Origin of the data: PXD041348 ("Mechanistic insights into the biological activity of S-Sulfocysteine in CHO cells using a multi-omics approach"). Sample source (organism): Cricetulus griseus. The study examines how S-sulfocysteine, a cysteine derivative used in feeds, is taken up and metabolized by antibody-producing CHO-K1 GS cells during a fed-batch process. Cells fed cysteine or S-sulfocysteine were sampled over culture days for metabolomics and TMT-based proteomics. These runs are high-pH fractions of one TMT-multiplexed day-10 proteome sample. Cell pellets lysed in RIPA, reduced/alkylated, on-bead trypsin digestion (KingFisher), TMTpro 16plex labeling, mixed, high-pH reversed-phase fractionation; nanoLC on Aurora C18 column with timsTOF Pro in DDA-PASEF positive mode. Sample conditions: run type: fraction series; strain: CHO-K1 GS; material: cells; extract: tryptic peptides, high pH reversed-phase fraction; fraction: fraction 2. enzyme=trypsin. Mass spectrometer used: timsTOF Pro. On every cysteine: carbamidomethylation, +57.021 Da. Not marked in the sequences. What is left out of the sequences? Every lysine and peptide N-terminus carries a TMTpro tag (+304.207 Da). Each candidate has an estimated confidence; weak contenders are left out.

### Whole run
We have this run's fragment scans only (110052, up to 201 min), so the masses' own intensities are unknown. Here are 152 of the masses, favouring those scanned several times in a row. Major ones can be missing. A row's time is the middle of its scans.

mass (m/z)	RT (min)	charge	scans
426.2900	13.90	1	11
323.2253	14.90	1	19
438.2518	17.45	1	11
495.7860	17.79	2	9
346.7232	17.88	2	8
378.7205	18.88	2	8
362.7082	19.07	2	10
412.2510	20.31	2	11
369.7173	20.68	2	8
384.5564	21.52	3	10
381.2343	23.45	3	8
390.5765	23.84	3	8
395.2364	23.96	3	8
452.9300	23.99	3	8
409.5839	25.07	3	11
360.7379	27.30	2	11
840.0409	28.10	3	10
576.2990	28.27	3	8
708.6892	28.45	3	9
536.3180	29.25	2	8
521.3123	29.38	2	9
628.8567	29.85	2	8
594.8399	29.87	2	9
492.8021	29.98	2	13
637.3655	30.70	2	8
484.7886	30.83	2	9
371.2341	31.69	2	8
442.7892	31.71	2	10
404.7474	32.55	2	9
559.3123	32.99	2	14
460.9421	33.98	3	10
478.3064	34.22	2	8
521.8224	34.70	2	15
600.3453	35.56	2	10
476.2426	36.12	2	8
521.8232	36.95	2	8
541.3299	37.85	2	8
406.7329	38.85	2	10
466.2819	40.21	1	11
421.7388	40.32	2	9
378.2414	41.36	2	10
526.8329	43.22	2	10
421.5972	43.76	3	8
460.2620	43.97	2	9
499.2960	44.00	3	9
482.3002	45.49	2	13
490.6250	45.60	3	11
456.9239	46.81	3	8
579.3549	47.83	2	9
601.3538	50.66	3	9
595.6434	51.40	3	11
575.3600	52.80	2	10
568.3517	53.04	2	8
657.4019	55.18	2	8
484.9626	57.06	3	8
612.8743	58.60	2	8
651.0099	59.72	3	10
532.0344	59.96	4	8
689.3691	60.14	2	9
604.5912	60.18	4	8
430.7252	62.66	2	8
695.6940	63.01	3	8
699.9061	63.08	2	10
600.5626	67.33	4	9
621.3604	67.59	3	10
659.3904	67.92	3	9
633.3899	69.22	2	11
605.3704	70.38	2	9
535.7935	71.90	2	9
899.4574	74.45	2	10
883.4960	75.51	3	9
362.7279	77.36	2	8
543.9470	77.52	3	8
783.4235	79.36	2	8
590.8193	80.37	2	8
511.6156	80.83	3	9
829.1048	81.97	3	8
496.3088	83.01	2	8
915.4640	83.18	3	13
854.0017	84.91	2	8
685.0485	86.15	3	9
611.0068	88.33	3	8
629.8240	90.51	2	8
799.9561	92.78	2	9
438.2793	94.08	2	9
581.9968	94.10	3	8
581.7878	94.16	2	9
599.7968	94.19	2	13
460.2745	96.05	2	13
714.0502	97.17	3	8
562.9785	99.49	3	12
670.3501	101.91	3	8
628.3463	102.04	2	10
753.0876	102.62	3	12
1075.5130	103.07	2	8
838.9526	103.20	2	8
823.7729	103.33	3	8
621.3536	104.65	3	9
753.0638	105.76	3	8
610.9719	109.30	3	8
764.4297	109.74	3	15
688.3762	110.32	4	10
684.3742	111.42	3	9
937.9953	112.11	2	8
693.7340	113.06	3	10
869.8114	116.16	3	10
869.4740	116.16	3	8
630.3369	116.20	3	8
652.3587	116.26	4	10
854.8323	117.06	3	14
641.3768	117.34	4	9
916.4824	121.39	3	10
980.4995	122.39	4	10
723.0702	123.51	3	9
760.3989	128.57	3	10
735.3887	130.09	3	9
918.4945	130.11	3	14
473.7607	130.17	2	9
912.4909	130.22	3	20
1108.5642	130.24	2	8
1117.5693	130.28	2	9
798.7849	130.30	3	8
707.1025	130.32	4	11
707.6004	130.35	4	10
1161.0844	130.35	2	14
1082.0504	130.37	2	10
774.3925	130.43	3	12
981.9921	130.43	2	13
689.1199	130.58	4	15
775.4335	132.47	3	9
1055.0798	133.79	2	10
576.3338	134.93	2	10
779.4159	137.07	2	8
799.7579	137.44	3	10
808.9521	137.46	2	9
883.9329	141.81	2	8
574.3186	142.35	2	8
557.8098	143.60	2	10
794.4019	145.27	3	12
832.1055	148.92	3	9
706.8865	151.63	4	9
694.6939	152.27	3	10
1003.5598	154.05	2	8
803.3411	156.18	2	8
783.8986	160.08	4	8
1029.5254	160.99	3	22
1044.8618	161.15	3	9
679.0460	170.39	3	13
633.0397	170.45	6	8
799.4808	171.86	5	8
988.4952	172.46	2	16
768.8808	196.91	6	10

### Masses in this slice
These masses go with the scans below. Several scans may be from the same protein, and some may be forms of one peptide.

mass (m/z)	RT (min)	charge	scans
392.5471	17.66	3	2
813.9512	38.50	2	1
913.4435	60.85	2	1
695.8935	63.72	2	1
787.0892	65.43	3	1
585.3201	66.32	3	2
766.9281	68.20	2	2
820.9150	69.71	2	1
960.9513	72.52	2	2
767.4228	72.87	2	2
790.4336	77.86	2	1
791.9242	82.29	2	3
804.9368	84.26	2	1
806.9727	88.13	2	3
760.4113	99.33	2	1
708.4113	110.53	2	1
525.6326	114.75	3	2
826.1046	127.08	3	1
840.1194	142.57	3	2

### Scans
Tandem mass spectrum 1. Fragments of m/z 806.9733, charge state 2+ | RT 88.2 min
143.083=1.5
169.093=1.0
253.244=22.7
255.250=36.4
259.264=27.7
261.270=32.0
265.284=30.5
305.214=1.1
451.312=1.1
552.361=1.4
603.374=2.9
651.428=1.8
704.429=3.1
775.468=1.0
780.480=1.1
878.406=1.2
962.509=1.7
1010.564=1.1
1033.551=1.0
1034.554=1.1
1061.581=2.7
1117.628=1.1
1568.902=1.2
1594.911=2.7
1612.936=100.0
Shortlist:
  NALTEEVTK, 90%
From: Dehydrogenase/reductase 7 (LOC100752553, G3IAP8)
Fragment ions:
451.31 → y_1 +K
552.36 → y_2 +T
651.43 → y_3 +V
780.48 → y_4 +E
1010.56 → y_6 +TE
603.37 → b_3 +NAL
704.43 → b_4 +T
962.51 → b_6 +EE
1061.58 → b_7 +V
1612.94 → prec
305.21 → tag ion

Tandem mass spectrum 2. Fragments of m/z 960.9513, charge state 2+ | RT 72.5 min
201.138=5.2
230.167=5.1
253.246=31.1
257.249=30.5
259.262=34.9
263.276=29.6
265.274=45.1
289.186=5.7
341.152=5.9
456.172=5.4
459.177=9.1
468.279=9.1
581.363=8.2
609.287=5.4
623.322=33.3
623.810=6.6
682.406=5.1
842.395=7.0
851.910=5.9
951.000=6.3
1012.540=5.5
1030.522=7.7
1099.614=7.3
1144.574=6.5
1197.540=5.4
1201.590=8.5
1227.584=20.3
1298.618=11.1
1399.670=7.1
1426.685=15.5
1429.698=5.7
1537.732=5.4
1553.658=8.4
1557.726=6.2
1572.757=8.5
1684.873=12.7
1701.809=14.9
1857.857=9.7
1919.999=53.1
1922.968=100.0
Shortlist:
  YITCSTNTAQQESN, 85%
From: Disks large-associated protein 5 (Dlgap5, A0A9J7ET83)
Fragment ions:
468.28 → b_1 +Y
581.36 → b_2 +I
682.41 → b_3 +T
1030.52 → b_6 +CST
1144.57 → b_7 +N
1572.76 → b_11
1701.81 → b_12 +E

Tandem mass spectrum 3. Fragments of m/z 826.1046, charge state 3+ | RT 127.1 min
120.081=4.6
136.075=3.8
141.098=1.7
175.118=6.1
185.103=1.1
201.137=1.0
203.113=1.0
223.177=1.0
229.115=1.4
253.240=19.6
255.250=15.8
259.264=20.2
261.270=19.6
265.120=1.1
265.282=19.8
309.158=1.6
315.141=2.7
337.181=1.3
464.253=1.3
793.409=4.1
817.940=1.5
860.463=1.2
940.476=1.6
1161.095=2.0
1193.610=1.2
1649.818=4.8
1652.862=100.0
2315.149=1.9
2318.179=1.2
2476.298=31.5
Shortlist:
  GVLTGPEYEALDALPDAERR, 60%
From: Heat shock factor protein 4 (I79_016513, G3HZK7), if the peptide is right
Fragment ions:
175.12 → y_1 +R
464.25 → y_8^2
2476.30 → prec
136.08 → immonium Y

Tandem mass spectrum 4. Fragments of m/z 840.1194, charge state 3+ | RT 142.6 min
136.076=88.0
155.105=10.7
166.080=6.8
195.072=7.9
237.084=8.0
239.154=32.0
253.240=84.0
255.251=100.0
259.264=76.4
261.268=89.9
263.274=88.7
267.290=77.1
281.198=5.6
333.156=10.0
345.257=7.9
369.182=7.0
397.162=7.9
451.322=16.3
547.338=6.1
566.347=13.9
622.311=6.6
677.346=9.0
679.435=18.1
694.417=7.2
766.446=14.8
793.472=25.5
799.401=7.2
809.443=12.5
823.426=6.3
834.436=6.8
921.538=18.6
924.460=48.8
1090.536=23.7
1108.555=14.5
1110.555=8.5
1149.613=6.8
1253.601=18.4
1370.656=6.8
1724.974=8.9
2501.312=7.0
Shortlist:
  ELFDDPSYVNIQNLDK, 99%
From: SHC-transforming protein 1 (Shc1, G3HC68)
Fragment ions:
451.32 → y_1 +K
566.35 → y_2 +D
679.44 → y_3 +L
793.47 → y_4 +N
921.54 → y_5 +Q
547.34 → b_2 +EL
694.42 → b_3 +F
809.44 → b_4 +D
924.46 → b_5 +D
1108.56 → b_7 +PS
1370.66 → b_9 +YV
1090.54 → b_7-18
1253.60 → b_8-18
834.44 → prec-17^3
136.08 → immonium Y

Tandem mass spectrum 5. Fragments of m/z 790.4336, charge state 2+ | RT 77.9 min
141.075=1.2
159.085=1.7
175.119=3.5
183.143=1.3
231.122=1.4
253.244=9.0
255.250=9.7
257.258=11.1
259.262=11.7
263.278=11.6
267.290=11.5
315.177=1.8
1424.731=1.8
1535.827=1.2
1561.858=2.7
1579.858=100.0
Shortlist:
  AATGSAGTEELLR, 60%
From: [F-actin]-monooxygenase MICAL1 (Mical1, A0A9J7JDS3), if the peptide is right
Fragment ions:
175.12 → y_1 +R
1579.86 → prec

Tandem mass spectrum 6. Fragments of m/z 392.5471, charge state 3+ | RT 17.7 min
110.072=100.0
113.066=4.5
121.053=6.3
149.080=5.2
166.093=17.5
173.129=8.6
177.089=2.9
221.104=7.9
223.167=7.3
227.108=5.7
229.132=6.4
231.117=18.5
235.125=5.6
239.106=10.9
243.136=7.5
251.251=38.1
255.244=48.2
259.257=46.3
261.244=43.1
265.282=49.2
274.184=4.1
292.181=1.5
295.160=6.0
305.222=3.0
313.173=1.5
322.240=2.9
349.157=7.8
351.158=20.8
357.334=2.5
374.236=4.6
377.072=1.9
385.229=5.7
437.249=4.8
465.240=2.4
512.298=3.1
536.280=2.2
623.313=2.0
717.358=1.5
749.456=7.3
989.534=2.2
Shortlist:
  CAQHTVR, 90%
From: Heat shock factor protein 4 (I79_016513, G3HZK7)
Fragment ions:
274.18 → y_2 +VR
512.30 → y_4 +HT
465.24 → b_1 +C
536.28 → b_2 +A
437.25 → a_1
110.07 → immonium H

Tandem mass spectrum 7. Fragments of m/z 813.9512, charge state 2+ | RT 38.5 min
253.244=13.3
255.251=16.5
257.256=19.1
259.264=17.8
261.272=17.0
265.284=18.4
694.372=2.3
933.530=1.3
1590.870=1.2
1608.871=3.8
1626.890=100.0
Shortlist:
  QSSSPEQQK, 60%
From: [F-actin]-monooxygenase MICAL1 (Mical1, A0A9J7JDS3), if the peptide is right
Fragment ions:
933.53 → y_5
694.37 → b_4
1626.89 → prec

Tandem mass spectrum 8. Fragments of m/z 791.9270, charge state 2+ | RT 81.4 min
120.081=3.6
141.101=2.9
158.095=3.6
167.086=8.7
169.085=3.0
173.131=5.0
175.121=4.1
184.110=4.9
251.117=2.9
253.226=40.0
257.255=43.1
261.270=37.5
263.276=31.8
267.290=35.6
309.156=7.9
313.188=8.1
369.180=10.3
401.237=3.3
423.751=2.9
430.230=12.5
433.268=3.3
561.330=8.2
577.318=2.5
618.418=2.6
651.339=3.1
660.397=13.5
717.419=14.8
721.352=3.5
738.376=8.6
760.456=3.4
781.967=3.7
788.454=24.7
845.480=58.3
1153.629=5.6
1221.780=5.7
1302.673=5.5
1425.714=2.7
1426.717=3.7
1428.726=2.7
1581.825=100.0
Shortlist:
  QAGVGAGPPNPSIN, 99%
From: SHC-transforming protein 1 (Shc1, G3HC68)
Fragment ions:
430.23 → y_4
738.38 → y_7 +PPN
433.27 → b_1 +Q
561.33 → b_3 +AG
660.40 → b_4 +V
717.42 → b_5 +G
788.45 → b_6 +A
845.48 → b_7 +G
1153.63 → b_10 +PPN
721.35 → y_7-17
760.46 → a_6
309.16 → internal PPN

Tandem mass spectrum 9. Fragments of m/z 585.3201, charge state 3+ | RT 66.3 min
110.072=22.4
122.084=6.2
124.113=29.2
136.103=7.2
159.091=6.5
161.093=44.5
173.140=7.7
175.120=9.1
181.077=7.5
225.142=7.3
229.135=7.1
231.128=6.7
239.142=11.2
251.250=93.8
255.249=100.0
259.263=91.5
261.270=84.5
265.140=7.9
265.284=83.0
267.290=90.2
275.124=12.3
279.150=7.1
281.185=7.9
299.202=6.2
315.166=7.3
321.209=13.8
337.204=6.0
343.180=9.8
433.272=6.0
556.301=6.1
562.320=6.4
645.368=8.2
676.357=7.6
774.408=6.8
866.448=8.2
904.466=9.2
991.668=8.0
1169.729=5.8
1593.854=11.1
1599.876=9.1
Shortlist:
  QENLVGTHDAPIR, 30%
From: Mitotic checkpoint protein BUB3 (Bub3, A0A9J7JEA0), if the peptide is right
Fragment ions:
175.12 → y_1 +R
866.45 → y_8
433.27 → b_1 +Q
562.32 → b_2 +E
676.36 → b_3 +N
110.07 → immonium H

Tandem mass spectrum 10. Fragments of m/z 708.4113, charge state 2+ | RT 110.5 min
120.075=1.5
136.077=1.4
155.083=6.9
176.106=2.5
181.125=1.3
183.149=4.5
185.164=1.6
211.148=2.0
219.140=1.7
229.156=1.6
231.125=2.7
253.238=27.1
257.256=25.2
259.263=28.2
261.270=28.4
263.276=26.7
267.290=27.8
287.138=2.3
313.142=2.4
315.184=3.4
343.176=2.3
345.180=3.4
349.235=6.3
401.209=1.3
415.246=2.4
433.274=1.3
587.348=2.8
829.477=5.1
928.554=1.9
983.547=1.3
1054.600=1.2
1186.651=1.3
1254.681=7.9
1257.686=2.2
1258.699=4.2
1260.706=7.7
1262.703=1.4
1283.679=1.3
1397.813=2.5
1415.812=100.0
Shortlist:
  GAGPLEVLAER, 90%
From: [F-actin]-monooxygenase MICAL1 (Mical1, A0A9J7JDS3)
Fragment ions:
415.25 → y_7^2
983.55 → y_9 +GP
1054.60 → y_10 +A
433.27 → b_2 +GA
587.35 → b_4 +GP
829.48 → b_6 +LE
928.55 → b_7 +V
287.14 → y_2-17

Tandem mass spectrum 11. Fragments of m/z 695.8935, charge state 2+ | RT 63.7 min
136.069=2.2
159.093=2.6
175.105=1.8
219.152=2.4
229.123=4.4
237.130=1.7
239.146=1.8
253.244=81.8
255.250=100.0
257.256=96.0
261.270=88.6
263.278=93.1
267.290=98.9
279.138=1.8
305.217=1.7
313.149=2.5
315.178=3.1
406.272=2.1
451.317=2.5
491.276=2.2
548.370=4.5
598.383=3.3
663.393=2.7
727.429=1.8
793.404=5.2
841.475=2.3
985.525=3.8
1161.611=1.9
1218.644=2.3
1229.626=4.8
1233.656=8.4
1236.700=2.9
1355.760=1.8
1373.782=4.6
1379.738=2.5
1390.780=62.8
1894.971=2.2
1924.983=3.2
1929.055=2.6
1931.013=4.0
Shortlist:
  TGSNEFK, 90%
From: Mitotic checkpoint protein BUB3 (Bub3, A0A9J7JEA0)
Fragment ions:
451.32 → y_1 +K
598.38 → y_2 +F
727.43 → y_3 +E
841.48 → y_4 +N
985.53 → y_6 +GS
793.40 → b_5
1390.78 → prec

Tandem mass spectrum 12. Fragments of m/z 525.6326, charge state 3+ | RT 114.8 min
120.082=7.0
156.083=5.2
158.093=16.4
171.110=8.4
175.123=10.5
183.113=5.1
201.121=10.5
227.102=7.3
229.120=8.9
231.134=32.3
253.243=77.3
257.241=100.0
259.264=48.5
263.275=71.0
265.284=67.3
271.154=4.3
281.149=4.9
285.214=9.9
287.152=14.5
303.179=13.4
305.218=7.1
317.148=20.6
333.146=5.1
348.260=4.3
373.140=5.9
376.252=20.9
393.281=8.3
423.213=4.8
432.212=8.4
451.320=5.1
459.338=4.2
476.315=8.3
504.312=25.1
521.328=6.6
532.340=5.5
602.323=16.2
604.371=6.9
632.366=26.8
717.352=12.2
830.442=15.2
Shortlist:
  AQQLLDAVEQR, 99%
From: RIKEN cDNA 1110065P20 gene (LOC103163945, A0A8C2MA16)
Fragment ions:
303.18 → y_2 +QR
432.21 → y_3 +E
602.32 → y_5 +AV
717.35 → y_6 +D
830.44 → y_7 +L
376.25 → b_1 +A
504.31 → b_2 +Q
632.37 → b_3 +Q
158.09 → y_1-17
348.26 → a_1
476.32 → a_2
604.37 → a_3

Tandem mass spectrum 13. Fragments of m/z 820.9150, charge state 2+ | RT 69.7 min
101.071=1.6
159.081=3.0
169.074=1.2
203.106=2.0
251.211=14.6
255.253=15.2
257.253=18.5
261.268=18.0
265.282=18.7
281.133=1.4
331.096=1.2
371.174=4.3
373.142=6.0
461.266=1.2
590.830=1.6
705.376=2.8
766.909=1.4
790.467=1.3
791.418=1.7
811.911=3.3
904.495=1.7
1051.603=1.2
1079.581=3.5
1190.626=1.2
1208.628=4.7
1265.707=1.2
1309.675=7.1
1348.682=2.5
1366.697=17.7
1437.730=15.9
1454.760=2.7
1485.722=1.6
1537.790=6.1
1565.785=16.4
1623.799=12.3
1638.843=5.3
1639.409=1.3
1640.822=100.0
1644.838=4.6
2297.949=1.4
Shortlist:
  RLSEMASETGAQG, 99%
From: [F-actin]-monooxygenase MICAL1 (Mical1, A0A9J7JDS3)
Fragment ions:
790.47 → b_4
1079.58 → b_7 +MAS
1208.63 → b_8 +E
1309.68 → b_9 +T
1366.70 → b_10 +G
1437.73 → b_11 +A
1565.79 → b_12 +Q
904.50 → b_5-17
1190.63 → b_8-18
1348.68 → b_10-18
1537.79 → a_12
811.91 → prec-18^2
1640.82 → prec
101.07 → immonium Q

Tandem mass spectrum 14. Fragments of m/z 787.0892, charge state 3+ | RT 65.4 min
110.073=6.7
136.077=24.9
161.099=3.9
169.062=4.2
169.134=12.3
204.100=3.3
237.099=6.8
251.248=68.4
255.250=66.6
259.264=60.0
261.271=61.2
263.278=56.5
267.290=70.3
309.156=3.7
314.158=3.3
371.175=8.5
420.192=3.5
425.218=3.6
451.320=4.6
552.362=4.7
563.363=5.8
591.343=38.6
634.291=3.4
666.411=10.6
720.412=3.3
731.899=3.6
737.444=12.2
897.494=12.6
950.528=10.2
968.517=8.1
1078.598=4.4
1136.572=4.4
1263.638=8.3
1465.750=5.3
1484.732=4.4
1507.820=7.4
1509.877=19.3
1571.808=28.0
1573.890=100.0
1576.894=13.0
Shortlist:
  ASQPVYQQGQACANTK, 90%
From: [F-actin]-monooxygenase MICAL1 (Mical1, A0A9J7JDS3)
Fragment ions:
451.32 → y_1 +K
666.41 → y_3 +NT
737.44 → y_4 +A
968.52 → y_6 +AC
591.34 → b_3 +ASQ
950.53 → b_6 +PVY
1136.57 → y_8-17
1263.64 → y_9-18
136.08 → immonium Y

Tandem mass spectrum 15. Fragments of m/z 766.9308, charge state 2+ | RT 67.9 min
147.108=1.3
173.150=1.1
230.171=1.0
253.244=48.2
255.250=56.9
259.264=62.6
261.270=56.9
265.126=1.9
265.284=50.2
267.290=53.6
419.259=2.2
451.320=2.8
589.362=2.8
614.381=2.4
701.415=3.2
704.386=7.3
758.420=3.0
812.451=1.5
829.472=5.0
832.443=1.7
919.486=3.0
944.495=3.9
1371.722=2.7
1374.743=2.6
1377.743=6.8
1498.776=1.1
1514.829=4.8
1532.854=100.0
Shortlist:
  NGIDQSYK, 90%
From: Dehydrogenase/reductase 7 (LOC100752553, G3IAP8)
Fragment ions:
451.32 → y_1 +K
614.38 → y_2 +Y
701.42 → y_3 +S
829.47 → y_4 +Q
944.50 → y_5 +D
419.26 → b_1 +N
589.36 → b_3 +GI
704.39 → b_4 +D
832.44 → b_5 +Q
919.49 → b_6 +S
812.45 → y_4-17
758.42 → prec-17^2
1532.85 → prec

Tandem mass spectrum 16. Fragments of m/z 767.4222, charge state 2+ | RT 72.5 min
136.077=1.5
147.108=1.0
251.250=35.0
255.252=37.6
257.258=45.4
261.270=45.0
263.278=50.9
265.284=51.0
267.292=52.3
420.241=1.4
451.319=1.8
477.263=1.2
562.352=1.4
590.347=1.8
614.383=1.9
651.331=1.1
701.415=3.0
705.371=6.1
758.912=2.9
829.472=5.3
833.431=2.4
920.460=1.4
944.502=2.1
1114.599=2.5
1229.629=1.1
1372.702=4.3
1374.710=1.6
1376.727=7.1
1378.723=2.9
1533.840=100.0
Against scan 15, the neutral mass is about 0.98 Da heavier. Shared peaks include scan 15's y_1, y_2, y_3, y_4 and y_5. Moved by the same mass: scan 15's b_1 to 420.24, b_3 to 590.35, b_4 to 705.37, b_5 to 833.43, b_6 to 920.46.
Shortlist:
  N[Deamidated]GIDQSYK, 90%
From: Dehydrogenase/reductase 7 (LOC100752553, G3IAP8)
Fragment ions:
451.32 → y_1 +K
614.38 → y_2 +Y
701.42 → y_3 +S
829.47 → y_4 +Q
944.50 → y_5 +D
1114.60 → y_7 +GI
420.24 → b_1 +N[Deamidated]
477.26 → b_2 +G
590.35 → b_3 +I
705.37 → b_4 +D
833.43 → b_5 +Q
920.46 → b_6 +S
562.35 → a_3
758.91 → prec-17^2
1533.84 → prec
136.08 → immonium Y

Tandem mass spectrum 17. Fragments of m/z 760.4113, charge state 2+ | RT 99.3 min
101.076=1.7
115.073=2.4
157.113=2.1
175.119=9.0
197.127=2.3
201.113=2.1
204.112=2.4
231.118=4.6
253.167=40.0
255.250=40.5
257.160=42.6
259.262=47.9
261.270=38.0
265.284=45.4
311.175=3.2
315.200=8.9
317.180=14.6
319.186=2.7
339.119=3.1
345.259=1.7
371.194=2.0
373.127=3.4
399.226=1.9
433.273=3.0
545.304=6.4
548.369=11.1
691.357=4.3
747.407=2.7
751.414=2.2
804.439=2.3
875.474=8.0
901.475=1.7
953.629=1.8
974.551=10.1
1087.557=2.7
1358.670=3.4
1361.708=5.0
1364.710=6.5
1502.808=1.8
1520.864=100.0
Shortlist:
  QWQLDQELR, 90%
From: [F-actin]-monooxygenase MICAL1 (Mical1, A0A9J7JDS3)
Fragment ions:
175.12 → y_1 +R
545.30 → y_4 +QEL
901.48 → y_7 +QLD
1087.56 → y_8 +W
433.27 → b_1 +Q
747.41 → b_3 +WQ
751.41 → prec-18^2

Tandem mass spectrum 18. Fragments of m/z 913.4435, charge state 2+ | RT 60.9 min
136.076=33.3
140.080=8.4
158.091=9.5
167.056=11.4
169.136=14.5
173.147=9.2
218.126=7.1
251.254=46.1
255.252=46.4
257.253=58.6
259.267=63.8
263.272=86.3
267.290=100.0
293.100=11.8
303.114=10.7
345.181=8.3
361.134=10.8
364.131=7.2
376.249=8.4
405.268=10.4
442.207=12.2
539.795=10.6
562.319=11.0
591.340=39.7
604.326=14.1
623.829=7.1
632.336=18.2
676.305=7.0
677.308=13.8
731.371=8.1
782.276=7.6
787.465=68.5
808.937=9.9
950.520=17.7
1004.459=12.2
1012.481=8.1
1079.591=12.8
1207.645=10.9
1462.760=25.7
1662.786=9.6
Shortlist:
  ASQPVYQQGQACAN, 80%
From: [F-actin]-monooxygenase MICAL1 (Mical1, A0A9J7JDS3), if the peptide is right
Fragment ions:
364.13 → y_3 +CAN
376.25 → b_1 +A
591.34 → b_3 +SQ
787.47 → b_5 +PV
950.52 → b_6 +Y
1462.76 → b_11
303.11 → internal ACA
442.21 → internal QQGQ
136.08 → immonium Y

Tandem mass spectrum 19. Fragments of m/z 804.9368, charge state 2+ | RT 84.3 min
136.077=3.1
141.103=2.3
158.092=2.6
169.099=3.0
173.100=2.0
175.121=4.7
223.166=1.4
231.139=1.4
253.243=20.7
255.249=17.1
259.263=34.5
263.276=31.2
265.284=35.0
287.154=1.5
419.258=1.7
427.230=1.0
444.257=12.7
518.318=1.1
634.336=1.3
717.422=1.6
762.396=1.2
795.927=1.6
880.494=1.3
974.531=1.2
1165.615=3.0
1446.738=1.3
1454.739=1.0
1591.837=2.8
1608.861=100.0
Shortlist:
  NVAQYGLDPATR, 90%
From: [F-actin]-monooxygenase MICAL1 (Mical1, A0A9J7JDS3)
Fragment ions:
175.12 → y_1 +R
444.26 → y_4 +PAT
419.26 → b_1 +N
518.32 → b_2 +V
717.42 → b_4 +AQ
880.49 → b_5 +Y
1165.62 → b_8 +GLD
158.09 → y_1-17
427.23 → y_4-17
795.93 → prec-18^2
1608.86 → prec
136.08 → immonium Y

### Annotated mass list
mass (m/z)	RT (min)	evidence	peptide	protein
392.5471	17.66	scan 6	CAQHTVR	Heat shock factor protein 4 (G3HZK7)
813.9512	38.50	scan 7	QSSSPEQQK (uncertain)	Mical1, if the peptide is right
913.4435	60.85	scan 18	ASQPVYQQGQACAN (uncertain)	Mical1, if the peptide is right
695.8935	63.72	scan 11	TGSNEFK	Bub3
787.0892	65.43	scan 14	ASQPVYQQGQACANTK	Mical1
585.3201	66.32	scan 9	QENLVGTHDAPIR (only a guess)	Bub3, if the peptide is right
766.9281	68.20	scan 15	NGIDQSYK	Dehydrogenase/reductase 7 (G3IAP8)
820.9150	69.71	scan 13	RLSEMASETGAQG	Mical1
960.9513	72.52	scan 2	YITCSTNTAQQESN	Dlgap5
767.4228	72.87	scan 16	N[Deamidated]GIDQSYK	Dehydrogenase/reductase 7 (G3IAP8)
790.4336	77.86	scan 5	AATGSAGTEELLR (uncertain)	Mical1, if the peptide is right
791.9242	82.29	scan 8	QAGVGAGPPNPSIN	Shc1
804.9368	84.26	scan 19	NVAQYGLDPATR	Mical1
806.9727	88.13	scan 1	NALTEEVTK	Dehydrogenase/reductase 7 (G3IAP8)
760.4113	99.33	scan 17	QWQLDQELR	Mical1
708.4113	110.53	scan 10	GAGPLEVLAER	Mical1
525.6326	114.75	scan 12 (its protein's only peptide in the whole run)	AQQLLDAVEQR	RIKEN cDNA 1110065P20 gene (A0A8C2MA16) (rests on one peptide)
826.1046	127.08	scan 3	GVLTGPEYEALDALPDAERR (uncertain)	Heat shock factor protein 4 (G3HZK7), if the peptide is right
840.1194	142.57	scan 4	ELFDDPSYVNIQNLDK	Shc1

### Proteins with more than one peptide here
- Scans 1, 15 and 16: 2 peptides of Dehydrogenase/reductase 7 (LOC100752553, G3IAP8). These scans cover residues 244-252 and 256-263 of its 338 residues.
- Scans 4 and 8: 2 peptides of SHC-transforming protein 1 (Shc1, G3HC68). These scans cover residues 416-431 and 434-447 of its 579 residues.
- Scans 10, 13, 14, 17 and 19: 5 peptides of [F-actin]-monooxygenase MICAL1 (Mical1, A0A9J7JDS3). These scans cover residues 71-86, 426-436, 454-465, 991-999 and 1042-1054 of its 1054 residues. Scans 5, 7 and 18 may belong here too.